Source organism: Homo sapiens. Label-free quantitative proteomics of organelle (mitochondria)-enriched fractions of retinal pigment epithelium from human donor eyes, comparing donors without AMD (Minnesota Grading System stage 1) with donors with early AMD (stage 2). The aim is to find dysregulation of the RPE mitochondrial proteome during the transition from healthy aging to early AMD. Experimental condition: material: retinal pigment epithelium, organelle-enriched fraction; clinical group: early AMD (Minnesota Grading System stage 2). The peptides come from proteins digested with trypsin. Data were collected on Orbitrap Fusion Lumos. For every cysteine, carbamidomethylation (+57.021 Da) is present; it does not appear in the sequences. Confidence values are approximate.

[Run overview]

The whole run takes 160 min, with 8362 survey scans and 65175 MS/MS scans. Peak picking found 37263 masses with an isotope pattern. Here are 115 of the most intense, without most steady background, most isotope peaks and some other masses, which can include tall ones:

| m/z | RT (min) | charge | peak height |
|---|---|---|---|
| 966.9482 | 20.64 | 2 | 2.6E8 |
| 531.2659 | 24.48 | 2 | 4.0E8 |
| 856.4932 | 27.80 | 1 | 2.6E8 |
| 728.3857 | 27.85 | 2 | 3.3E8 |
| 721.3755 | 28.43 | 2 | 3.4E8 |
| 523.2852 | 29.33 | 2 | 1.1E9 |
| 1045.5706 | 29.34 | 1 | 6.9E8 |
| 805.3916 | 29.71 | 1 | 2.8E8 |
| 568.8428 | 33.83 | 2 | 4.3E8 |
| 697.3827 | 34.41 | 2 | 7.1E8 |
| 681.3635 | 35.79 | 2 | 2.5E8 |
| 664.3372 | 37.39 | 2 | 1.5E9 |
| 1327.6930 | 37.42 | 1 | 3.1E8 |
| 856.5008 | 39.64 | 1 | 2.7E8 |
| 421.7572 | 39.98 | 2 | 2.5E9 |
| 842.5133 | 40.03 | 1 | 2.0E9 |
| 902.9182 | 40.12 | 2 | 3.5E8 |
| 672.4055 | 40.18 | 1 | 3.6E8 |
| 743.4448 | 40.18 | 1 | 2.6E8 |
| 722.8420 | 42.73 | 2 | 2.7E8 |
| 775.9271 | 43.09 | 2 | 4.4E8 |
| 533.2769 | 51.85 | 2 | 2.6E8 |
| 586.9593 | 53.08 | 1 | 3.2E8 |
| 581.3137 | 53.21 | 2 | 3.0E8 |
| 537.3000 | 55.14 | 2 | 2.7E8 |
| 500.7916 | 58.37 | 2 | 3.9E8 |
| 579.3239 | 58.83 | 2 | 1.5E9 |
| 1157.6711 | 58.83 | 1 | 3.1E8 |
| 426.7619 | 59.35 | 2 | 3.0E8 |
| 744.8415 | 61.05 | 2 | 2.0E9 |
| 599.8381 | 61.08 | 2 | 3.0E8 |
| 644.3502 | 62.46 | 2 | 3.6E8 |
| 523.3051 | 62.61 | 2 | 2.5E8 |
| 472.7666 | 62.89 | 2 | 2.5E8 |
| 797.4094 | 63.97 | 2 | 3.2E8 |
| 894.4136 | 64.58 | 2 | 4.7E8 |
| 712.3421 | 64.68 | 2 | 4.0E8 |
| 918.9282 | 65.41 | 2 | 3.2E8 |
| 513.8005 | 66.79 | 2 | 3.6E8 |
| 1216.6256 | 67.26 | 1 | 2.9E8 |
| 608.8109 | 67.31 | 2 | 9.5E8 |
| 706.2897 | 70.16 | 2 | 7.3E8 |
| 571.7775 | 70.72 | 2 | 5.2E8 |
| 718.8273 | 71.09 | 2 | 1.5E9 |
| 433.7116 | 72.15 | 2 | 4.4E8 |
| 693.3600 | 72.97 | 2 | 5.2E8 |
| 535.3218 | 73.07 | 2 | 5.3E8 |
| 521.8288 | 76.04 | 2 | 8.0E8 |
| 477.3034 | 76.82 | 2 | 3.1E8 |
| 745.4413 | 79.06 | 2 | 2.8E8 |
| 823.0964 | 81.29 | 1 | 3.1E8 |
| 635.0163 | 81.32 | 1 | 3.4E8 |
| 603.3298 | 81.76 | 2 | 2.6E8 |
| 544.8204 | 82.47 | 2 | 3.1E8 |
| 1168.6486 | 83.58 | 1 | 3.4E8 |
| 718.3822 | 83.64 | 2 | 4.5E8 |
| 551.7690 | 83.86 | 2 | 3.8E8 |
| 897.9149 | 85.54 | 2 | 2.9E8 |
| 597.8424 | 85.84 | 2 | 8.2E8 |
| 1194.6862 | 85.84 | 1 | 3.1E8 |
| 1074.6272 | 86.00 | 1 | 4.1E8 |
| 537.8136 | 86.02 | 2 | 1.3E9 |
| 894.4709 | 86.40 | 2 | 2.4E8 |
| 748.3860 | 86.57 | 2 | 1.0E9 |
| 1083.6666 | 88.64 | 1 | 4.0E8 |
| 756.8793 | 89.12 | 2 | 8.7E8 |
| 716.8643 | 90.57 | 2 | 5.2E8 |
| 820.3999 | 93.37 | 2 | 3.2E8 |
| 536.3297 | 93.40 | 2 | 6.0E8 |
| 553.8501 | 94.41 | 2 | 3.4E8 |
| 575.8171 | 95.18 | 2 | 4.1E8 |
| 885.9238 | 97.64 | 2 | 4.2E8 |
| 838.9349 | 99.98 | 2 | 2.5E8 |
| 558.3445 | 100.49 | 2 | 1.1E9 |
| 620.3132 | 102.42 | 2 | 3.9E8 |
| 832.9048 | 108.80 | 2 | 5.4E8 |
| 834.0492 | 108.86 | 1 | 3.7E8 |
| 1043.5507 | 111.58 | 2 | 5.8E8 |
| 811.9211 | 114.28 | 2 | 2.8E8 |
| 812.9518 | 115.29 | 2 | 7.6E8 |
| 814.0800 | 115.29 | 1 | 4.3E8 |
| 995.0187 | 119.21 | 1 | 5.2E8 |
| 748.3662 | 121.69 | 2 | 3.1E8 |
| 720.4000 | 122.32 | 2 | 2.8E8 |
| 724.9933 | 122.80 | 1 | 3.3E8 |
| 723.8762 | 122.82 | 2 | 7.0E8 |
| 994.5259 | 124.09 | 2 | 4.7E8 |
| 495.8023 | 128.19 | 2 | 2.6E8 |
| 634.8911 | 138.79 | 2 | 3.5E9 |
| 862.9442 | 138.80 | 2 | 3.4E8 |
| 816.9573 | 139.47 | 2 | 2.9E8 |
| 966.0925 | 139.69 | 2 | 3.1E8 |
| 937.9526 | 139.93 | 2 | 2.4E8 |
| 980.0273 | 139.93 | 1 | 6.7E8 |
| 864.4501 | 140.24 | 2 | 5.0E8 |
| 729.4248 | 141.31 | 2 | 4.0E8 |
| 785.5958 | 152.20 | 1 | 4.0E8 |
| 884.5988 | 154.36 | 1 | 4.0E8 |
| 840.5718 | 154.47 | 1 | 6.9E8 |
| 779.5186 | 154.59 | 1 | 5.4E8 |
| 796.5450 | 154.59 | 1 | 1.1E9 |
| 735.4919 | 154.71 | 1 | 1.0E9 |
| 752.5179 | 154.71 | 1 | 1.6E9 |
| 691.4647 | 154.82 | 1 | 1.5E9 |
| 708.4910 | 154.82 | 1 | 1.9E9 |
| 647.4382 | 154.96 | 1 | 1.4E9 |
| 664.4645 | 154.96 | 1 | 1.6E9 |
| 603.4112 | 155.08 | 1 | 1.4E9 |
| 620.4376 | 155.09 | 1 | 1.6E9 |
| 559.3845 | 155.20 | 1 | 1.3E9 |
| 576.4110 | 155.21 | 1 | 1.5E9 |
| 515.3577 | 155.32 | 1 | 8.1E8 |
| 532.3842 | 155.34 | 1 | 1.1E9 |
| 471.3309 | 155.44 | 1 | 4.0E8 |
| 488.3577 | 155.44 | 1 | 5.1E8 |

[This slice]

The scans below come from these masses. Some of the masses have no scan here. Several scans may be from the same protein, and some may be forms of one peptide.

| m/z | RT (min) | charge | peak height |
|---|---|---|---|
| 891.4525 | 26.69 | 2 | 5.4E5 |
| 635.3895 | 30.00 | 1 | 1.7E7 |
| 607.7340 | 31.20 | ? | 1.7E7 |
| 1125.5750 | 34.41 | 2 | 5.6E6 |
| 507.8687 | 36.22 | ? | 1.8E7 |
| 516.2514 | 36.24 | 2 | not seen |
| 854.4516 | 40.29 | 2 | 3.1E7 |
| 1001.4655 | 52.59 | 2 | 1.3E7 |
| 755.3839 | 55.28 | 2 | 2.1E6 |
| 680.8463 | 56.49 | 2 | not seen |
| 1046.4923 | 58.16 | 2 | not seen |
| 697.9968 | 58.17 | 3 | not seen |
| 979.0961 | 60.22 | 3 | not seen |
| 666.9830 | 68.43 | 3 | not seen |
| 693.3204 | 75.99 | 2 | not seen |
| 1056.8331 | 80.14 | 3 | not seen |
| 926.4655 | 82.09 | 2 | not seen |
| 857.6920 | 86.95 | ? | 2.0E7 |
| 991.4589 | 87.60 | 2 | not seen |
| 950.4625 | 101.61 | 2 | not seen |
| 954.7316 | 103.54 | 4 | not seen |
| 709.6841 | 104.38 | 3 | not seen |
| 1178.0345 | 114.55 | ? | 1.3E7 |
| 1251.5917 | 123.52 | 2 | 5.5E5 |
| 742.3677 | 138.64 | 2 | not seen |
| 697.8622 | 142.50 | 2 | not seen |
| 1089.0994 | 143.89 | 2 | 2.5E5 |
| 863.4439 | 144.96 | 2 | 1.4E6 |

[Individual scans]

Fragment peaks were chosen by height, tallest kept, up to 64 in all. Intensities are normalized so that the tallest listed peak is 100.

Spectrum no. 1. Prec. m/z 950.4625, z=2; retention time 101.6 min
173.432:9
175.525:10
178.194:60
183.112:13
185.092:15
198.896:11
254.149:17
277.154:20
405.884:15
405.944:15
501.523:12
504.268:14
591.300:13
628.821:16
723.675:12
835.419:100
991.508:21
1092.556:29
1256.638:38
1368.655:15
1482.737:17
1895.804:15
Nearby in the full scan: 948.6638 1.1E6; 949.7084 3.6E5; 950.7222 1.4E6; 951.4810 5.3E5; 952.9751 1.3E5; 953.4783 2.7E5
Putative peptide: VTTETFETGVPFSDLEK (90%)
Annotated peaks:
173.432:9 <?>
175.525:10 <?>
178.194:60 <?>
183.112:13 <b(2)-H2O>
185.092:15 <?>
198.896:11 <?>
254.149:17 <int GVP>
277.154:20 <?>
405.884:15 <?>
405.944:15 <?>
501.523:12 <?>
504.268:14 <y(4)>
591.300:13 <y(5)>
628.821:16 <?>
723.675:12 <?>
835.419:100 <y(7)>
991.508:21 <y(9)>
1092.556:29 <y(10)>
1256.638:38 <?>
1368.655:15 <y(12)>
1482.737:17 <?>
1895.804:15 <?>

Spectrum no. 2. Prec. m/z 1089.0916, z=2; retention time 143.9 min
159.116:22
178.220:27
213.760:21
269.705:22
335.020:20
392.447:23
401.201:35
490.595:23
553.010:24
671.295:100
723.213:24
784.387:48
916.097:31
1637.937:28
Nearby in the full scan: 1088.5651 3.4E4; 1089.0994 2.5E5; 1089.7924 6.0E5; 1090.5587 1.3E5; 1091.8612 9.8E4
Putative peptide: TVEAVQLNQALLLLPWTMH (60%)
Annotated peaks:
159.116:22 <?>
178.220:27 <?>
213.760:21 <?>
269.705:22 <?>
335.020:20 <?>
392.447:23 <?>
401.201:35 <b(4)>
490.595:23 <?>
553.010:24 <?>
671.295:100 <y(5)>
723.213:24 <?>
784.387:48 <y(6)>
916.097:31 <?>
1637.937:28 <?>

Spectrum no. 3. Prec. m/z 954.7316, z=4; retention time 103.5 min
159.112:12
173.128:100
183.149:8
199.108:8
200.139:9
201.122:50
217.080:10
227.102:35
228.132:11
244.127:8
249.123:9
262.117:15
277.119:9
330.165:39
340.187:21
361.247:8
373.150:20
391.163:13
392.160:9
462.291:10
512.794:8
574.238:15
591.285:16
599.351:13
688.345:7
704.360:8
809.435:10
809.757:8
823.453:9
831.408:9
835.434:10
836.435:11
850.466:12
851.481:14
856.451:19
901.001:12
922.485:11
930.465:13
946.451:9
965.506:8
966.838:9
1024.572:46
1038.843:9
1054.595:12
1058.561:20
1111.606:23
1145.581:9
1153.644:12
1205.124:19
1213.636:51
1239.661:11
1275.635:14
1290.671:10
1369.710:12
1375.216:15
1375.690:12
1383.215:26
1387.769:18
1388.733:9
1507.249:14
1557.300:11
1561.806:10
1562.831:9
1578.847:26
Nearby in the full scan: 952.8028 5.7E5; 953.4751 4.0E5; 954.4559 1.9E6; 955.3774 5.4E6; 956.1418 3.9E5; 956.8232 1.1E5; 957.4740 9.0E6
Putative peptide: TVEFNLTDMPEIPENHLKEPLEQSPTNIHTTLK (90%)
Annotated peaks:
159.112:12 <?>
173.128:100 <a(2)>
183.149:8 <?>
199.108:8 <int PT>
200.139:9 <int NL-CO>
201.122:50 <b(2)>
217.080:10 <int TD>
227.102:35 <int PE>
228.132:11 <int NL>
244.127:8 <?>
249.123:9 <int EF-CO>
262.117:15 <int FN>
277.119:9 <int EF>
330.165:39 <b(3)>
340.187:21 <int PEI>
361.247:8 <y(3)>
373.150:20 <int EFN-H2O>
391.163:13 <int EFN>
392.160:9 <?>
462.291:10 <y(4)>
512.794:8 <y(9)^2+>
574.238:15 <?>
591.285:16 <b(5)>
599.351:13 <y(5)>
688.345:7 <?>
704.360:8 <b(6)>
809.435:10 <y(21)^3+>
809.757:8 <?>
823.453:9 <?>
831.408:9 <?>
835.434:10 <?>
836.435:11 <?>
850.466:12 <?>
851.481:14 <?>
856.451:19 <?>
901.001:12 <?>
922.485:11 <y(24)^3+>
930.465:13 <?>
946.451:9 <?>
965.506:8 <?>
966.838:9 <?>
1024.572:46 <y(9)>
1038.843:9 <?>
1054.595:12 <?>
1058.561:20 <?>
1111.606:23 <y(10)>
1145.581:9 <?>
1153.644:12 <?>
1205.124:19 <y(21)-NH3^2+>
1213.636:51 <y(21)^2+>
1239.661:11 <y(11)>
1275.635:14 <?>
1290.671:10 <?>
1369.710:12 <?>
1375.216:15 <?>
1375.690:12 <?>
1383.215:26 <y(24)^2+>
1387.769:18 <?>
1388.733:9 <?>
1507.249:14 <?>
1557.300:11 <?>
1561.806:10 <y(14)-NH3>
1562.831:9 <?>
1578.847:26 <y(14)>

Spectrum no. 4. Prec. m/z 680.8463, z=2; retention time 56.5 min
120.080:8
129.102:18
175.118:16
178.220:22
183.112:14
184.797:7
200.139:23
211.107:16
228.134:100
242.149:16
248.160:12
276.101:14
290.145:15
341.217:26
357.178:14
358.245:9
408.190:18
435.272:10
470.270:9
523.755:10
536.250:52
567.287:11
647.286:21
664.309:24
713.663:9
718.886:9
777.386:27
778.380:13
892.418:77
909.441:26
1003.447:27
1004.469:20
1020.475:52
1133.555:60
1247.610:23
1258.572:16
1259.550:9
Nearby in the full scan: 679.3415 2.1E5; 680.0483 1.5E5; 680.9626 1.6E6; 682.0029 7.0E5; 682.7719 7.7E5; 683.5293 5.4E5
Putative peptide: INLQDLQGACTK (99%)
Annotated peaks:
120.080:8 <?>
129.102:18 <y(1)-H2O>
175.118:16 <?>
178.220:22 <?>
183.112:14 <?>
184.797:7 <?>
200.139:23 <a(2)>
211.107:16 <b(2)-NH3>
228.134:100 <b(2)>
242.149:16 <int LQ>
248.160:12 <y(2)>
276.101:14 <?>
290.145:15 <?>
341.217:26 <b(3)>
357.178:14 <int LQD>
358.245:9 <?>
408.190:18 <y(3)>
435.272:10 <?>
470.270:9 <?>
523.755:10 <?>
536.250:52 <y(5)>
567.287:11 <y(10)^2+>
647.286:21 <y(6)-NH3>
664.309:24 <y(6)>
713.663:9 <?>
718.886:9 <?>
777.386:27 <y(7)>
778.380:13 <?>
892.418:77 <y(8)>
909.441:26 <?>
1003.447:27 <y(9)-NH3>
1004.469:20 <?>
1020.475:52 <y(9)>
1133.555:60 <y(10)>
1247.610:23 <y(11)>
1258.572:16 <?>
1259.550:9 <?>

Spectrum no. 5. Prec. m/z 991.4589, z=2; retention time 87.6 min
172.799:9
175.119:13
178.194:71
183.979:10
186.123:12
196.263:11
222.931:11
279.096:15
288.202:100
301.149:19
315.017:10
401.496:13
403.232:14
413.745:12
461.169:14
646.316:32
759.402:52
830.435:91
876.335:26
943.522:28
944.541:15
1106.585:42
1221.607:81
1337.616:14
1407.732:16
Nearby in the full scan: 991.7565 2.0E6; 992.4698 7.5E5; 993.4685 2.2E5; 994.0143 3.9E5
Putative peptide: [Gln->pyro-Glu]-QDAYDGKDYIALNEDLR (99%)
Annotated peaks:
172.799:9 <?>
175.119:13 <y(1)>
178.194:71 <?>
183.979:10 <?>
186.123:12 <int GK>
196.263:11 <?>
222.931:11 <?>
279.096:15 <int YD>
288.202:100 <y(2)>
301.149:19 <int DGK>
315.017:10 <?>
401.496:13 <?>
403.232:14 <y(3)>
413.745:12 <?>
461.169:14 <b(4)>
646.316:32 <y(5)>
759.402:52 <y(6)>
830.435:91 <y(7)>
876.335:26 <b(8)>
943.522:28 <y(8)>
944.541:15 <?>
1106.585:42 <y(9)>
1221.607:81 <y(10)>
1337.616:14 <?>
1407.732:16 <?>

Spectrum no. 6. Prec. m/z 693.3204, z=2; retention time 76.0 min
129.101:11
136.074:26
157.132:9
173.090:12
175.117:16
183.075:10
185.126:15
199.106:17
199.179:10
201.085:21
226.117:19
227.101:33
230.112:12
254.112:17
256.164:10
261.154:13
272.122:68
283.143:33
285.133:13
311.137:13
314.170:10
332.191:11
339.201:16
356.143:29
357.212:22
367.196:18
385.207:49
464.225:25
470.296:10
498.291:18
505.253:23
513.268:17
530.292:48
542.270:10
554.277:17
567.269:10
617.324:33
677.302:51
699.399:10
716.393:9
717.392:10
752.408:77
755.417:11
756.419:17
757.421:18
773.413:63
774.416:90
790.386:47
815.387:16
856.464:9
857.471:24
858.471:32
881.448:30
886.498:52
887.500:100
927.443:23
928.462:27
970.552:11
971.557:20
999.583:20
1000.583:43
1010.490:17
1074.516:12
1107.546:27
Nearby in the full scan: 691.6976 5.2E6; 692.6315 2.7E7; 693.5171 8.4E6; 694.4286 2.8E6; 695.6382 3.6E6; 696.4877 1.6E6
Putative peptide: YDPEEPIYFGR (90%)
Annotated peaks:
129.101:11 <?>
136.074:26 <imm(Y)>
157.132:9 <?>
173.090:12 <?>
175.117:16 <y(1)>
183.075:10 <?>
185.126:15 <?>
199.106:17 <?>
199.179:10 <?>
201.085:21 <?>
226.117:19 <?>
227.101:33 <?>
230.112:12 <?>
254.112:17 <?>
256.164:10 <?>
261.154:13 <?>
272.122:68 <?>
283.143:33 <?>
285.133:13 <?>
311.137:13 <?>
314.170:10 <?>
332.191:11 <?>
339.201:16 <?>
356.143:29 <?>
357.212:22 <?>
367.196:18 <?>
385.207:49 <?>
464.225:25 <?>
470.296:10 <?>
498.291:18 <?>
505.253:23 <?>
513.268:17 <?>
530.292:48 <?>
542.270:10 <y(4)>
554.277:17 <y(9)^2+>
567.269:10 <?>
617.324:33 <?>
677.302:51 <?>
699.399:10 <?>
716.393:9 <?>
717.392:10 <?>
752.408:77 <y(6)>
755.417:11 <?>
756.419:17 <?>
757.421:18 <?>
773.413:63 <?>
774.416:90 <?>
790.386:47 <?>
815.387:16 <?>
856.464:9 <?>
857.471:24 <?>
858.471:32 <?>
881.448:30 <y(7)>
886.498:52 <?>
887.500:100 <?>
927.443:23 <?>
928.462:27 <?>
970.552:11 <?>
971.557:20 <?>
999.583:20 <?>
1000.583:43 <?>
1010.490:17 <y(8)>
1074.516:12 <?>
1107.546:27 <y(9)>
Probably mixed in: EAALILGVSPTANK [z=2] - 201.09 is b(2); 261.15 is y(2); 272.12 is b(3); 332.19 is y(3); 385.21 is b(4); 498.29 is b(5); 530.29 is y(5); 617.32 is y(6); 716.39 is y(7); 773.41 is y(8); 886.50 is y(9); 999.58 is y(10)

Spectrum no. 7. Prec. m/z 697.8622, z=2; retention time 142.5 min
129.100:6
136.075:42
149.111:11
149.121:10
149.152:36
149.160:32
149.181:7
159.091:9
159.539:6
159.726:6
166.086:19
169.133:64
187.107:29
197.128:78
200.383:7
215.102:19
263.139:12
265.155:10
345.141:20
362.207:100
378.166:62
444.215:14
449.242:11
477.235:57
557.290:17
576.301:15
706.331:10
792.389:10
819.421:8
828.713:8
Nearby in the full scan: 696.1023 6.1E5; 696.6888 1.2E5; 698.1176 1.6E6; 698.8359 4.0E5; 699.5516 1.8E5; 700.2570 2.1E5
Putative peptide: DVYVVTDQIPVF (99%)
Annotated peaks:
129.100:6 <?>
136.075:42 <imm(Y)>
149.111:11 <?>
149.121:10 <?>
149.152:36 <?>
149.160:32 <?>
149.181:7 <?>
159.091:9 <?>
159.539:6 <?>
159.726:6 <?>
166.086:19 <y(1)>
169.133:64 <int PV-CO>
187.107:29 <a(2)>
197.128:78 <int PV>
200.383:7 <?>
215.102:19 <b(2)>
263.139:12 <int VY>
265.155:10 <y(2)>
345.141:20 <int TDQ>
362.207:100 <y(3)>
378.166:62 <b(3)>
444.215:14 <?>
449.242:11 <a(4)>
477.235:57 <b(4)>
557.290:17 <?>
576.301:15 <b(5)>
706.331:10 <?>
792.389:10 <?>
819.421:8 <y(7)>
828.713:8 <?>

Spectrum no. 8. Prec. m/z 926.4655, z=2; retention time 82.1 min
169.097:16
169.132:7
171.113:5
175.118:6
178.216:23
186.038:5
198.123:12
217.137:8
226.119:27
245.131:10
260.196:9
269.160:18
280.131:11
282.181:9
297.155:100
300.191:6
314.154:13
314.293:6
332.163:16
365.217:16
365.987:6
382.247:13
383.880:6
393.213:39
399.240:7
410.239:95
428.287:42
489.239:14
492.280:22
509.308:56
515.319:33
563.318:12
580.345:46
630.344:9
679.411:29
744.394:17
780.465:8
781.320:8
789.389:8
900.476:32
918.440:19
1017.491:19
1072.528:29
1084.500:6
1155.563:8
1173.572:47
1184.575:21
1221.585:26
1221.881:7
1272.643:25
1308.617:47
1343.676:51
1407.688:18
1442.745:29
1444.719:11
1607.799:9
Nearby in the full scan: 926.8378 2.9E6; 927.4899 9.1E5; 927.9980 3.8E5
Putative peptide: LMSLVSGFVEGKDEQGR (99%)
Annotated peaks:
169.097:16 <?>
169.132:7 <?>
171.113:5 <?>
175.118:6 <y(1)>
178.216:23 <?>
186.038:5 <?>
198.123:12 <?>
217.137:8 <a(2)>
226.119:27 <?>
245.131:10 <b(2)>
260.196:9 <?>
269.160:18 <?>
280.131:11 <?>
282.181:9 <?>
297.155:100 <?>
300.191:6 <?>
314.154:13 <b(3)-H2O>
314.293:6 <?>
332.163:16 <b(3)>
365.217:16 <?>
365.987:6 <?>
382.247:13 <?>
383.880:6 <?>
393.213:39 <?>
399.240:7 <?>
410.239:95 <?>
428.287:42 <?>
489.239:14 <y(4)>
492.280:22 <?>
509.308:56 <?>
515.319:33 <?>
563.318:12 <?>
580.345:46 <?>
630.344:9 <?>
679.411:29 <?>
744.394:17 <?>
780.465:8 <?>
781.320:8 <?>
789.389:8 <y(7)>
900.476:32 <?>
918.440:19 <?>
1017.491:19 <y(9)>
1072.528:29 <?>
1084.500:6 <?>
1155.563:8 <?>
1173.572:47 <?>
1184.575:21 <?>
1221.585:26 <y(11)>
1221.881:7 <?>
1272.643:25 <?>
1308.617:47 <y(12)>
1343.676:51 <?>
1407.688:18 <y(13)>
1442.745:29 <?>
1444.719:11 <?>
1607.799:9 <y(15)>

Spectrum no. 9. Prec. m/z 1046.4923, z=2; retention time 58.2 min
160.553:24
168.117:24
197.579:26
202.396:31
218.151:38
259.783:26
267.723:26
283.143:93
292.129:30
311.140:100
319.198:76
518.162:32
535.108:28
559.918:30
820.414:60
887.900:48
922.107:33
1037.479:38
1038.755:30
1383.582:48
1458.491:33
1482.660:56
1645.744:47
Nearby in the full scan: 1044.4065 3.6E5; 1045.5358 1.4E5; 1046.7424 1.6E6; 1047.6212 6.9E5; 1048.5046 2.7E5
Putative peptide: YFICDVGNREEVYQTAK (90%)
Annotated peaks:
160.553:24 <?>
168.117:24 <?>
197.579:26 <?>
202.396:31 <?>
218.151:38 <y(2)>
259.783:26 <?>
267.723:26 <?>
283.143:93 <a(2)>
292.129:30 <int YQ>
311.140:100 <b(2)>
319.198:76 <y(3)>
518.162:32 <?>
535.108:28 <?>
559.918:30 <?>
820.414:60 <y(7)-H2O>
887.900:48 <?>
922.107:33 <?>
1037.479:38 <precursor-H2O^2+>
1038.755:30 <?>
1383.582:48 <b(11)>
1458.491:33 <?>
1482.660:56 <b(12)>
1645.744:47 <b(13)>

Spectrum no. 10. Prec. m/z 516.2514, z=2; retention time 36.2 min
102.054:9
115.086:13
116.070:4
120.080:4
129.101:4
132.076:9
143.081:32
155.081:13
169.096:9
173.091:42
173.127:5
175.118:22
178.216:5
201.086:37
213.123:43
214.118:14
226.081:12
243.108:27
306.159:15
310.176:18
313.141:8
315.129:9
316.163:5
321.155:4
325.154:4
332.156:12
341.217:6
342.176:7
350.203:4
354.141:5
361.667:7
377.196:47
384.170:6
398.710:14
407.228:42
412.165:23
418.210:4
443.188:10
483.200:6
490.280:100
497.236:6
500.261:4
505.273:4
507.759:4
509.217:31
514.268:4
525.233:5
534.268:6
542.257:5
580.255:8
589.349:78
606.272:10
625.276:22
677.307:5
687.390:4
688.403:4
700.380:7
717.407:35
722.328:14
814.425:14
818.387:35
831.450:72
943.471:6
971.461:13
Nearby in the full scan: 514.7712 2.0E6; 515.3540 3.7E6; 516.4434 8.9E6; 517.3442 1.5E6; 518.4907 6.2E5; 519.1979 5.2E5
Putative peptide: AAAPGPCPPPP (99%)
Annotated peaks:
102.054:9 <?>
115.086:13 <a(2)>
116.070:4 <y(1)>
120.080:4 <?>
129.101:4 <?>
132.076:9 <?>
143.081:32 <b(2)>
155.081:13 <?>
169.096:9 <?>
173.091:42 <?>
173.127:5 <?>
175.118:22 <?>
178.216:5 <?>
201.086:37 <?>
213.123:43 <y(2)>
214.118:14 <b(3)>
226.081:12 <?>
243.108:27 <?>
306.159:15 <?>
310.176:18 <y(3)>
313.141:8 <?>
315.129:9 <?>
316.163:5 <?>
321.155:4 <?>
325.154:4 <?>
332.156:12 <?>
341.217:6 <?>
342.176:7 <?>
350.203:4 <?>
354.141:5 <?>
361.667:7 <?>
377.196:47 <?>
384.170:6 <?>
398.710:14 <?>
407.228:42 <y(4)>
412.165:23 <int PGPC>
418.210:4 <?>
443.188:10 <?>
483.200:6 <?>
490.280:100 <?>
497.236:6 <?>
500.261:4 <?>
505.273:4 <?>
507.759:4 <?>
509.217:31 <int PGPCP>
514.268:4 <?>
525.233:5 <?>
534.268:6 <?>
542.257:5 <?>
580.255:8 <?>
589.349:78 <?>
606.272:10 <int PGPCPP>
625.276:22 <b(7)>
677.307:5 <?>
687.390:4 <?>
688.403:4 <?>
700.380:7 <?>
717.407:35 <?>
722.328:14 <b(8)>
814.425:14 <?>
818.387:35 <y(8)>
831.450:72 <?>
943.471:6 <?>
971.461:13 <?>

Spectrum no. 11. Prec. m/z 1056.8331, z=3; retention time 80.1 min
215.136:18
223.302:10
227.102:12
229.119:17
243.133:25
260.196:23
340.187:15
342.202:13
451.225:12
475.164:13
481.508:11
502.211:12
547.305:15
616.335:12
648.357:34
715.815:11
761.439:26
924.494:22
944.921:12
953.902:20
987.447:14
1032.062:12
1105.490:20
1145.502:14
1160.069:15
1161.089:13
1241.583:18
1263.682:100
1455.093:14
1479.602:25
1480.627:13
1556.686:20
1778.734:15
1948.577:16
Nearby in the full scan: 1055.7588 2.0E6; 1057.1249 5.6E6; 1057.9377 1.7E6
Putative peptide: IESEEVYHGTMEEDKQPEIYLTATDLK (90%)
Annotated peaks:
215.136:18 <a(2)>
223.302:10 <?>
227.102:12 <int PE>
229.119:17 <int EV>
243.133:25 <b(2)>
260.196:23 <y(2)>
340.187:15 <int PEI>
342.202:13 <?>
451.225:12 <?>
475.164:13 <int ESEE>
481.508:11 <?>
502.211:12 <int EEDK>
547.305:15 <y(5)>
616.335:12 <int PEIYL>
648.357:34 <y(6)>
715.815:11 <?>
761.439:26 <y(7)>
924.494:22 <y(8)>
944.921:12 <?>
953.902:20 <?>
987.447:14 <b(8)>
1032.062:12 <?>
1105.490:20 <?>
1145.502:14 <b(10)>
1160.069:15 <y(20)^2+>
1161.089:13 <?>
1241.583:18 <y(21)^2+>
1263.682:100 <y(11)>
1455.093:14 <?>
1479.602:25 <?>
1480.627:13 <?>
1556.686:20 <?>
1778.734:15 <?>
1948.577:16 <?>

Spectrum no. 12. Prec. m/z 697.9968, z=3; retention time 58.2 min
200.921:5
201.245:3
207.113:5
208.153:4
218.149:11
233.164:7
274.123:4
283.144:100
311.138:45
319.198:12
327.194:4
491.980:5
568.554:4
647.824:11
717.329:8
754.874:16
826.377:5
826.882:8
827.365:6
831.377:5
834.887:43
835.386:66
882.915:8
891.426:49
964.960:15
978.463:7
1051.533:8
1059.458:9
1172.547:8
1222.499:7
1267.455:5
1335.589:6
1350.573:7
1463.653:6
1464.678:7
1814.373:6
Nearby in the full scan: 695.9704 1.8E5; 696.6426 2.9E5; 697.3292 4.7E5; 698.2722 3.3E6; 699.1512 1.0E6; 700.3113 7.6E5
The same neutral mass as scan 9, in a different charge state and at about the same time. Shared peaks include that scan's b(2), y(2) and y(3).
Putative peptide: YFICDVGNREEVYQTAK (90%)
Annotated peaks:
200.921:5 <?>
201.245:3 <?>
207.113:5 <?>
208.153:4 <?>
218.149:11 <y(2)>
233.164:7 <?>
274.123:4 <int IC>
283.144:100 <a(2)>
311.138:45 <b(2)>
319.198:12 <y(3)>
327.194:4 <?>
491.980:5 <?>
568.554:4 <?>
647.824:11 <y(11)^2+>
717.329:8 <?>
754.874:16 <y(13)^2+>
826.377:5 <y(14)-NH3^2+>
826.882:8 <y(14)-NH3^2+ isotope>
827.365:6 <?>
831.377:5 <?>
834.887:43 <y(14)^2+>
835.386:66 <y(14)^2+ isotope>
882.915:8 <y(15)-NH3^2+>
891.426:49 <y(15)^2+>
964.960:15 <y(16)^2+>
978.463:7 <?>
1051.533:8 <?>
1059.458:9 <?>
1172.547:8 <?>
1222.499:7 <?>
1267.455:5 <?>
1335.589:6 <?>
1350.573:7 <?>
1463.653:6 <?>
1464.678:7 <?>
1814.373:6 <?>

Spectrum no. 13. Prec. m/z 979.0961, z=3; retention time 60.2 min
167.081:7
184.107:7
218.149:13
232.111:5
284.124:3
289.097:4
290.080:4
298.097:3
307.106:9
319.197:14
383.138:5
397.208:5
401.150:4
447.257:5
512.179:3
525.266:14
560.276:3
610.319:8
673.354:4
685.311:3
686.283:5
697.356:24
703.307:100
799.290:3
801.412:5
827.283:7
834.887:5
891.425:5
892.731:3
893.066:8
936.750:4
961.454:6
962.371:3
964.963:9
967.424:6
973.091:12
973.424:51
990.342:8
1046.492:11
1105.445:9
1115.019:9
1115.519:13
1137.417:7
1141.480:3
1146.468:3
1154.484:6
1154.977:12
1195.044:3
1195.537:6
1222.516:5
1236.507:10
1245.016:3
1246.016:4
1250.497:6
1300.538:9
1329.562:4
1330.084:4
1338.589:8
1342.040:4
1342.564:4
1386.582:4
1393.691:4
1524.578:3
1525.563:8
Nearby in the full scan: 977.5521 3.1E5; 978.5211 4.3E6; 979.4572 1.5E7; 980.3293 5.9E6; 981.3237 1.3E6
Relative to scan 12, the neutral mass is about 843.30 Da heavier. The peaks in common include scan 12's y(2), y(3), y(14)^2+, y(15)^2+ and y(16)^2+.
Putative peptide: QMGTECHYFICDVGNREEVYQTAK (99%)
Annotated peaks:
167.081:7 <?>
184.107:7 <?>
218.149:13 <y(2)>
232.111:5 <a(2)>
284.124:3 <?>
289.097:4 <?>
290.080:4 <int EC>
298.097:3 <int CH>
307.106:9 <?>
319.197:14 <y(3)>
383.138:5 <?>
397.208:5 <?>
401.150:4 <b(4)-NH3>
447.257:5 <y(4)>
512.179:3 <?>
525.266:14 <?>
560.276:3 <?>
610.319:8 <y(5)>
673.354:4 <?>
685.311:3 <?>
686.283:5 <?>
697.356:24 <y(12)^2+>
703.307:100 <?>
799.290:3 <?>
801.412:5 <?>
827.283:7 <b(7)-NH3>
834.887:5 <y(14)^2+>
891.425:5 <y(15)^2+>
892.731:3 <y(22)^3+>
893.066:8 <y(22)^3+ isotope>
936.750:4 <?>
961.454:6 <?>
962.371:3 <?>
964.963:9 <y(16)^2+>
967.424:6 <?>
973.091:12 <precursor-H2O^3+>
973.424:51 <precursor-NH3^3+>
990.342:8 <b(8)-NH3>
1046.492:11 <y(17)^2+>
1105.445:9 <b(18)-NH3^2+>
1115.019:9 <y(18)^2+>
1115.519:13 <y(18)^2+ isotope>
1137.417:7 <b(9)-NH3>
1141.480:3 <?>
1146.468:3 <?>
1154.484:6 <b(19)-H2O^2+>
1154.977:12 <b(19)-NH3^2+>
1195.044:3 <y(19)^2+>
1195.537:6 <y(19)^2+ isotope>
1222.516:5 <?>
1236.507:10 <b(20)-NH3^2+>
1245.016:3 <b(20)^2+>
1246.016:4 <?>
1250.497:6 <b(10)-NH3>
1300.538:9 <b(21)-NH3^2+>
1329.562:4 <?>
1330.084:4 <y(22)-NH3^2+>
1338.589:8 <y(22)^2+>
1342.040:4 <?>
1342.564:4 <?>
1386.582:4 <b(23)-NH3^2+>
1393.691:4 <y(12)>
1524.578:3 <b(12)-H2O>
1525.563:8 <b(12)-NH3>

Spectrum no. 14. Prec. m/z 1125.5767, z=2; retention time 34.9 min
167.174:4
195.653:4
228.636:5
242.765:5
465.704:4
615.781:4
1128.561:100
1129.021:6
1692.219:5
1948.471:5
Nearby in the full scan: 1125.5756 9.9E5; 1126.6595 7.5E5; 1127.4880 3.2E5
Putative peptide: EGNTQIKEDLSDLTFLEVAK (60%)
Annotated peaks:
167.174:4 <?>
195.653:4 <?>
228.636:5 <?>
242.765:5 <?>
465.704:4 <?>
615.781:4 <?>
1128.561:100 <b(10)>
1129.021:6 <?>
1692.219:5 <?>
1948.471:5 <?>

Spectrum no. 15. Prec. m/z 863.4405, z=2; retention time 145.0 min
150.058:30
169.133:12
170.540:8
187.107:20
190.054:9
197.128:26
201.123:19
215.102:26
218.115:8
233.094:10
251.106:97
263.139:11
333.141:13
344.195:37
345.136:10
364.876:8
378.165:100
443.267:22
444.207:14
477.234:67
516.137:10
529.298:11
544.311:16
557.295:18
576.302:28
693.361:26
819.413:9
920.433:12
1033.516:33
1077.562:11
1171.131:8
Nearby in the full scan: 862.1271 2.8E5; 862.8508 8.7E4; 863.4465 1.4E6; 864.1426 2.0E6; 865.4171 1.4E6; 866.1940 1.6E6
Relative to scan 7, the neutral mass is about 331.16 Da heavier. Recurring here: that scan's b(2), b(3), b(4) and b(5). Shifted by that mass: that scan's y(3) to 693.36 (y(6) here).
Putative peptide: DVYVVTDQIPVFVTM (99%)
Annotated peaks:
150.058:30 <y(1)>
169.133:12 <int PV-CO>
170.540:8 <?>
187.107:20 <a(2)>
190.054:9 <?>
197.128:26 <int PV>
201.123:19 <int VT>
215.102:26 <b(2)>
218.115:8 <?>
233.094:10 <y(2)-H2O>
251.106:97 <y(2)>
263.139:11 <int VY>
333.141:13 <?>
344.195:37 <int PVF>
345.136:10 <?>
364.876:8 <?>
378.165:100 <b(3)>
443.267:22 <int PVFV>
444.207:14 <int VTDQ>
477.234:67 <b(4)>
516.137:10 <?>
529.298:11 <?>
544.311:16 <int PVFVT>
557.295:18 <?>
576.302:28 <b(5)>
693.361:26 <y(6)>
819.413:9 <?>
920.433:12 <b(8)>
1033.516:33 <b(9)>
1077.562:11 <?>
1171.131:8 <?>

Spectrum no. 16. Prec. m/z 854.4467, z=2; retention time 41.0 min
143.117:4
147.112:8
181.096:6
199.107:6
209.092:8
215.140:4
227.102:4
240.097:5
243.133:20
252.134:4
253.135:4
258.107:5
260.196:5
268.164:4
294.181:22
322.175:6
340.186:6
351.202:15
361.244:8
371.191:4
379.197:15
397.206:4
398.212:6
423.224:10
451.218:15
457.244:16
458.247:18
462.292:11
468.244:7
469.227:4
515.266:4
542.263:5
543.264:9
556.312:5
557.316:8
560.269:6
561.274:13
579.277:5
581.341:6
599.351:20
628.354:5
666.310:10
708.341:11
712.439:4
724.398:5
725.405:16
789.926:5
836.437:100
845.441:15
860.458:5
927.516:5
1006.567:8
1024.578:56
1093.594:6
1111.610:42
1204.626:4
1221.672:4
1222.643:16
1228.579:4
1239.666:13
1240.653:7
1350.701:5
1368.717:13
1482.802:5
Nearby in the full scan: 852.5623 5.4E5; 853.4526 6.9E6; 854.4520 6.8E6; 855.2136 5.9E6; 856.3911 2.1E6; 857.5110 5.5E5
Against scan 3, this peptide measures about 2108.02 Da lighter. Shared peaks include that scan's y(3), y(4), y(5), y(9), y(10) and y(11).
Putative peptide: EPLEQSPTNIHTTLK (99%)
Annotated peaks:
143.117:4 <?>
147.112:8 <y(1)>
181.096:6 <?>
199.107:6 <a(2)>
209.092:8 <b(2)-H2O>
215.140:4 <int TL>
227.102:4 <b(2)>
240.097:5 <int EQ-H2O>
243.133:20 <int LE>
252.134:4 <?>
253.135:4 <?>
258.107:5 <int EQ>
260.196:5 <y(2)>
268.164:4 <?>
294.181:22 <?>
322.175:6 <b(3)-H2O>
340.186:6 <b(3)>
351.202:15 <?>
361.244:8 <y(3)>
371.191:4 <int LEQ>
379.197:15 <?>
397.206:4 <?>
398.212:6 <?>
423.224:10 <?>
451.218:15 <b(4)-H2O>
457.244:16 <?>
458.247:18 <?>
462.292:11 <y(4)>
468.244:7 <int PLEQ>
469.227:4 <b(4)>
515.266:4 <?>
542.263:5 <?>
543.264:9 <?>
556.312:5 <y(10)^2+>
557.316:8 <?>
560.269:6 <?>
561.274:13 <?>
579.277:5 <b(5)-H2O>
581.341:6 <y(5)-H2O>
599.351:20 <y(5)>
628.354:5 <?>
666.310:10 <b(6)-H2O>
708.341:11 <?>
712.439:4 <y(6)>
724.398:5 <?>
725.405:16 <?>
789.926:5 <y(14)^2+>
836.437:100 <?>
845.441:15 <precursor-H2O^2+>
860.458:5 <?>
927.516:5 <y(8)>
1006.567:8 <y(9)-H2O>
1024.578:56 <y(9)>
1093.594:6 <y(10)-H2O>
1111.610:42 <y(10)>
1204.626:4 <?>
1221.672:4 <?>
1222.643:16 <y(11)-NH3>
1228.579:4 <?>
1239.666:13 <y(11)>
1240.653:7 <?>
1350.701:5 <y(12)-H2O>
1368.717:13 <y(12)>
1482.802:5 <?>

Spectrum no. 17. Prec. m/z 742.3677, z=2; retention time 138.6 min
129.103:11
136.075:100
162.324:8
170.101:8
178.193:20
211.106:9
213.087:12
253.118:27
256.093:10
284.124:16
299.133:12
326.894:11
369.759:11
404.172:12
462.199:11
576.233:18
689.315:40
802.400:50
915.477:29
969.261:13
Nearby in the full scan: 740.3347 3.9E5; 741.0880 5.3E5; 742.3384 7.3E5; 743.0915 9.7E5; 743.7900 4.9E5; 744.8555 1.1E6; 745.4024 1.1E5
Putative peptide: DPAYELLITGGTYA (99%)
Annotated peaks:
129.103:11 <?>
136.075:100 <imm(Y)>
162.324:8 <?>
170.101:8 <?>
178.193:20 <?>
211.106:9 <?>
213.087:12 <b(2)>
253.118:27 <y(2)>
256.093:10 <?>
284.124:16 <b(3)>
299.133:12 <?>
326.894:11 <?>
369.759:11 <?>
404.172:12 <?>
462.199:11 <?>
576.233:18 <b(5)>
689.315:40 <b(6)>
802.400:50 <b(7)>
915.477:29 <b(8)>
969.261:13 <?>

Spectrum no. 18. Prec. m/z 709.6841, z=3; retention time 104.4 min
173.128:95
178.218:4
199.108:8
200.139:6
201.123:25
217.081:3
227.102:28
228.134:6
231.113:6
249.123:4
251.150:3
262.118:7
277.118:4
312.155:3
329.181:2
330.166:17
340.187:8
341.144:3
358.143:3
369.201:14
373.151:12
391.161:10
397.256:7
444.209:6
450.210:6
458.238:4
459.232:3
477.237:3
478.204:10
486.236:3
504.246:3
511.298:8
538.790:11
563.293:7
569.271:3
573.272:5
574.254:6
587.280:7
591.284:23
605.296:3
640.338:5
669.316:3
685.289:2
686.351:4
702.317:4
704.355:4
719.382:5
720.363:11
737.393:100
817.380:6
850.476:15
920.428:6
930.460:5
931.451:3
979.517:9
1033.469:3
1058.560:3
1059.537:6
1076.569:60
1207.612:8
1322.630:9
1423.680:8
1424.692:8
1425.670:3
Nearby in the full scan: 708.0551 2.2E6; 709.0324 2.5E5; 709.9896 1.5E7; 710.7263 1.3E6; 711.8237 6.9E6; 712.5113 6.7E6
Relative to scan 3, the neutral mass is about 1688.87 Da lighter. Recurring here: that scan's b(2), b(3) and b(6). Moved by the same mass, divided by the ion's charge: scan 3's y(21)^2+ to 369.20 (y(6)^2+ here), y(24)^2+ to 538.79 (y(9)^2+ here).
Putative peptide: TVEFNLTDMPEIPENHLK (99%)
Annotated peaks:
173.128:95 <a(2)>
178.218:4 <?>
199.108:8 <int PE-CO>
200.139:6 <int NL-CO>
201.123:25 <b(2)>
217.081:3 <int TD>
227.102:28 <int PE>
228.134:6 <int NL>
231.113:6 <?>
249.123:4 <int EF-CO>
251.150:3 <int HL>
262.118:7 <int FN>
277.118:4 <int EF>
312.155:3 <b(3)-H2O>
329.181:2 <int NLT>
330.166:17 <b(3)>
340.187:8 <int PEI>
341.144:3 <int PEN>
358.143:3 <int MPE>
369.201:14 <y(6)^2+>
373.151:12 <int EFN-H2O>
391.161:10 <int EFN>
397.256:7 <y(3)>
444.209:6 <int NLTD>
450.210:6 <?>
458.238:4 <?>
459.232:3 <?>
477.237:3 <b(4)>
478.204:10 <int PENH>
486.236:3 <?>
504.246:3 <int EFNL>
511.298:8 <y(4)>
538.790:11 <y(9)^2+>
563.293:7 <?>
569.271:3 <?>
573.272:5 <b(5)-H2O>
574.254:6 <b(5)-NH3>
587.280:7 <?>
591.284:23 <int PENHL>
605.296:3 <?>
640.338:5 <y(5)>
669.316:3 <?>
685.289:2 <?>
686.351:4 <b(6)-H2O>
702.317:4 <?>
704.355:4 <b(6)>
719.382:5 <y(6)-H2O>
720.363:11 <y(6)-NH3>
737.393:100 <y(6)>
817.380:6 <?>
850.476:15 <y(7)>
920.428:6 <b(8)>
930.460:5 <?>
931.451:3 <?>
979.517:9 <y(8)>
1033.469:3 <b(9)-H2O>
1058.560:3 <y(9)-H2O>
1059.537:6 <y(9)-NH3>
1076.569:60 <y(9)>
1207.612:8 <y(10)>
1322.630:9 <y(11)>
1423.680:8 <y(12)>
1424.692:8 <y(12) isotope>
1425.670:3 <?>

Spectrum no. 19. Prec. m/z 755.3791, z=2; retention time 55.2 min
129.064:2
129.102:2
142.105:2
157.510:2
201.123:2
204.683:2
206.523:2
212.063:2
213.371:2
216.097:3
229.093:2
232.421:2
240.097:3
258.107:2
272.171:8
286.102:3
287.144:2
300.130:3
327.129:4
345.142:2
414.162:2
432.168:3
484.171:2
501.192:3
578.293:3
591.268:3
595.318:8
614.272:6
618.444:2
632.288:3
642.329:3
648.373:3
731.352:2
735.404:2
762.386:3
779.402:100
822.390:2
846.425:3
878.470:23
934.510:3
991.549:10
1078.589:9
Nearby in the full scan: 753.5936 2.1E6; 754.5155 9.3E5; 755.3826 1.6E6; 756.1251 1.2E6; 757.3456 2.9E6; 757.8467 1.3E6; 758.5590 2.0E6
Putative peptide: SSEQSLVPSPPEPR (90%)
Annotated peaks:
129.064:2 <?>
129.102:2 <?>
142.105:2 <?>
157.510:2 <?>
201.123:2 <int SL>
204.683:2 <?>
206.523:2 <?>
212.063:2 <?>
213.371:2 <?>
216.097:3 <int QS>
229.093:2 <?>
232.421:2 <?>
240.097:3 <int EQ-H2O>
258.107:2 <int EQ>
272.171:8 <y(2)>
286.102:3 <b(3)-H2O>
287.144:2 <?>
300.130:3 <?>
327.129:4 <int SEQ-H2O>
345.142:2 <int SEQ>
414.162:2 <b(4)-H2O>
432.168:3 <b(4)>
484.171:2 <?>
501.192:3 <b(5)-H2O>
578.293:3 <y(5)-NH3>
591.268:3 <?>
595.318:8 <y(5)>
614.272:6 <b(6)-H2O>
618.444:2 <?>
632.288:3 <b(6)>
642.329:3 <?>
648.373:3 <?>
731.352:2 <b(7)>
735.404:2 <?>
762.386:3 <y(7)-NH3>
779.402:100 <y(7)>
822.390:2 <?>
846.425:3 <?>
878.470:23 <y(8)>
934.510:3 <?>
991.549:10 <y(9)>
1078.589:9 <y(10)>

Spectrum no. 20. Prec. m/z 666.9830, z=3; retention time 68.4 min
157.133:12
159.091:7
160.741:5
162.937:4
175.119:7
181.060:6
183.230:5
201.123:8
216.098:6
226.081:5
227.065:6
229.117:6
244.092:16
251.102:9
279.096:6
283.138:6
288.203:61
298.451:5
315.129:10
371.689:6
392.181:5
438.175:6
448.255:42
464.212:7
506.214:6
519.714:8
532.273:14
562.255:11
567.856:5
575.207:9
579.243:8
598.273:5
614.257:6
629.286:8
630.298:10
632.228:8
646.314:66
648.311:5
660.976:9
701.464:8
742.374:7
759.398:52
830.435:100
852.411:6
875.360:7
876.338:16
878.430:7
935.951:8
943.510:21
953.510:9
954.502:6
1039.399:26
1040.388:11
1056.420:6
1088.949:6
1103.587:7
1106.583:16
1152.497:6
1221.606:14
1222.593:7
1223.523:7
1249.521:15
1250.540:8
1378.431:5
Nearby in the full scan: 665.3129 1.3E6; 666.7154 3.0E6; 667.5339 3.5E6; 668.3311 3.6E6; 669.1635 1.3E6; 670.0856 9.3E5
Compared with scan 5, this peptide measures about 17.02 Da heavier. Shared peaks include that scan's y(1), y(2), y(5), y(6), y(7), y(9) and y(10).
Putative peptide: QDAYDGKDYIALNEDLR (99%)
Annotated peaks:
157.133:12 <?>
159.091:7 <?>
160.741:5 <?>
162.937:4 <?>
175.119:7 <y(1)>
181.060:6 <?>
183.230:5 <?>
201.123:8 <int DL-CO>
216.098:6 <a(2)>
226.081:5 <b(2)-H2O>
227.065:6 <b(2)-NH3>
229.117:6 <int DL>
244.092:16 <b(2)>
251.102:9 <int YD-CO>
279.096:6 <int YD>
283.138:6 <?>
288.203:61 <y(2)>
298.451:5 <?>
315.129:10 <b(3)>
371.689:6 <y(6)-NH3^2+>
392.181:5 <int DYI>
438.175:6 <b(8)-H2O^2+>
448.255:42 <?>
464.212:7 <int YDGK>
506.214:6 <?>
519.714:8 <b(9)-H2O^2+>
532.273:14 <y(4)>
562.255:11 <?>
567.856:5 <?>
575.207:9 <b(5)-H2O>
579.243:8 <?>
598.273:5 <?>
614.257:6 <?>
629.286:8 <y(5)-NH3>
630.298:10 <?>
632.228:8 <b(6)-H2O>
646.314:66 <y(5)>
648.311:5 <?>
660.976:9 <precursor-H2O^3+>
701.464:8 <?>
742.374:7 <y(6)-NH3>
759.398:52 <y(6)>
830.435:100 <y(7)>
852.411:6 <?>
875.360:7 <?>
876.338:16 <b(8)-NH3>
878.430:7 <y(15)^2+>
935.951:8 <y(16)^2+>
943.510:21 <?>
953.510:9 <?>
954.502:6 <?>
1039.399:26 <b(9)-NH3>
1040.388:11 <?>
1056.420:6 <b(9)>
1088.949:6 <?>
1103.587:7 <?>
1106.583:16 <y(9)>
1152.497:6 <?>
1221.606:14 <y(10)>
1222.593:7 <?>
1223.523:7 <b(11)-NH3>
1249.521:15 <?>
1250.540:8 <?>
1378.431:5 <?>

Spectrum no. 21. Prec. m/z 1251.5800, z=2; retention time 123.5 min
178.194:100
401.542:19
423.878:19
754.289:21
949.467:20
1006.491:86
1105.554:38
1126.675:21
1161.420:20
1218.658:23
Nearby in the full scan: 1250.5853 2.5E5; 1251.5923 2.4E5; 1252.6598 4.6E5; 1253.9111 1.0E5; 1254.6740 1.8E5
Putative peptide: VTGDEWGDNYFLVGPYTEQGVR (60%)
Annotated peaks:
178.194:100 <?>
401.542:19 <?>
423.878:19 <?>
754.289:21 <?>
949.467:20 <y(8)>
1006.491:86 <y(9)>
1105.554:38 <y(10)>
1126.675:21 <?>
1161.420:20 <?>
1218.658:23 <y(11)>

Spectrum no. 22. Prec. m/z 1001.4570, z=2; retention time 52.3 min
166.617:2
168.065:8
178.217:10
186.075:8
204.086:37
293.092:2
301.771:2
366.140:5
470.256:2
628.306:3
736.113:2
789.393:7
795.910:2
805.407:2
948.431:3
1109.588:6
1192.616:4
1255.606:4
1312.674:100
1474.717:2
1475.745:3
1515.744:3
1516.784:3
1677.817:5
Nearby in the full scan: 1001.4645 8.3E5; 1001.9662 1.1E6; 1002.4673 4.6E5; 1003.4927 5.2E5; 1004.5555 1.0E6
Putative peptide: none found

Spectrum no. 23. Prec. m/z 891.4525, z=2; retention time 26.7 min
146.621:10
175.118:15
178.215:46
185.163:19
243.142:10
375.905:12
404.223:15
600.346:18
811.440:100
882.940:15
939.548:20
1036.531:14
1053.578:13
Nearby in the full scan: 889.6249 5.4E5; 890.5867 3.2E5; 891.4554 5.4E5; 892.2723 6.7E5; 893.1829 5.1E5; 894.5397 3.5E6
Putative peptide: VLEEEENKPNPVTQR (90%)
Annotated peaks:
146.621:10 <?>
175.118:15 <y(1)>
178.215:46 <?>
185.163:19 <a(2)>
243.142:10 <int NK>
375.905:12 <?>
404.223:15 <y(3)>
600.346:18 <y(5)>
811.440:100 <y(7)>
882.940:15 <precursor-NH3^2+>
939.548:20 <y(8)>
1036.531:14 <?>
1053.578:13 <y(9)>

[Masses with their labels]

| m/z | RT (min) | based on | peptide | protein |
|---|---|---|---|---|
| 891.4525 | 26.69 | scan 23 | VLEEEENKPNPVTQR | HMGCR |
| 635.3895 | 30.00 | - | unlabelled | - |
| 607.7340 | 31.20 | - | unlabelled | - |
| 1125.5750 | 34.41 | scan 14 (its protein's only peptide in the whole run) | EGNTQIKEDLSDLTFLEVAK (uncertain) | BRCA2, if the peptide is right (rests on one peptide) |
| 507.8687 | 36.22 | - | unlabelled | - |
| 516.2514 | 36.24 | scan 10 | AAAPGPCPPPP | GPNMB |
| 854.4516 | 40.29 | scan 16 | EPLEQSPTNIHTTLK | BEST1 |
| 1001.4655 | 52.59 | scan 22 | unlabelled | - |
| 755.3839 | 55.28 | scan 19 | SSEQSLVPSPPEPR | ECSIT |
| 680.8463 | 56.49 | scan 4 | INLQDLQGACTK | HMGCR |
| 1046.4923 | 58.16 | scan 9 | YFICDVGNREEVYQTAK | DHRS3 |
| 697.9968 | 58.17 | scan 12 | YFICDVGNREEVYQTAK | DHRS3 |
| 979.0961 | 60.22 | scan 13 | QMGTECHYFICDVGNREEVYQTAK | DHRS3 |
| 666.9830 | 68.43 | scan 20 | QDAYDGKDYIALNEDLR | HLA-A |
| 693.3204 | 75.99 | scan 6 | YDPEEPIYFGR | C1GALT1 |
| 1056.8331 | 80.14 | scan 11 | IESEEVYHGTMEEDKQPEIYLTATDLK | IMPG1 |
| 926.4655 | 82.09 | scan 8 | LMSLVSGFVEGKDEQGR | BEST1 |
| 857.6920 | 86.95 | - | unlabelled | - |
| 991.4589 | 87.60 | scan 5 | [Gln->pyro-Glu]-QDAYDGKDYIALNEDLR | HLA-A |
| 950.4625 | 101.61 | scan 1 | VTTETFETGVPFSDLEK | UTRN |
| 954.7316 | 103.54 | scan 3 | TVEFNLTDMPEIPENHLKEPLEQSPTNIHTTLK | BEST1 |
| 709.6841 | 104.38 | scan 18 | TVEFNLTDMPEIPENHLK | BEST1 |
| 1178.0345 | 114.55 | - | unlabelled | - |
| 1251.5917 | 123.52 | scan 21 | VTGDEWGDNYFLVGPYTEQGVR (uncertain) | GYS1, if the peptide is right |
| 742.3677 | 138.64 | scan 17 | DPAYELLITGGTYA | TSPAN3 |
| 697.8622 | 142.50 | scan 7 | DVYVVTDQIPVF | GPNMB |
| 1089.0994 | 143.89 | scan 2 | TVEAVQLNQALLLLPWTMH (uncertain) | DHRS3, if the peptide is right |
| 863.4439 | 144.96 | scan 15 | DVYVVTDQIPVFVTM | GPNMB |

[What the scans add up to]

- Scans 3, 8, 16 and 18: 4 peptides of Bestrophin-1 (BEST1, O76090). These scans cover residues 106-122 and 536-568 of its 585 residues.
- Scans 4 and 23: 2 peptides of 3-hydroxy-3-methylglutaryl-coenzyme A reductase (HMGCR, P04035). These scans cover residues 241-255 and 874-885 of its 888 residues.
- Scans 7, 10 and 15: 3 peptides of Transmembrane glycoprotein NMB (GPNMB, Q14956). These scans cover residues 228-242 and 317-327 of its 572 residues.
- Scans 9, 12 and 13: 2 peptides of Short-chain dehydrogenase/reductase 3 (DHRS3, O75911). These scans cover residues 85-108 of its 302 residues. Scan 2 may belong here too.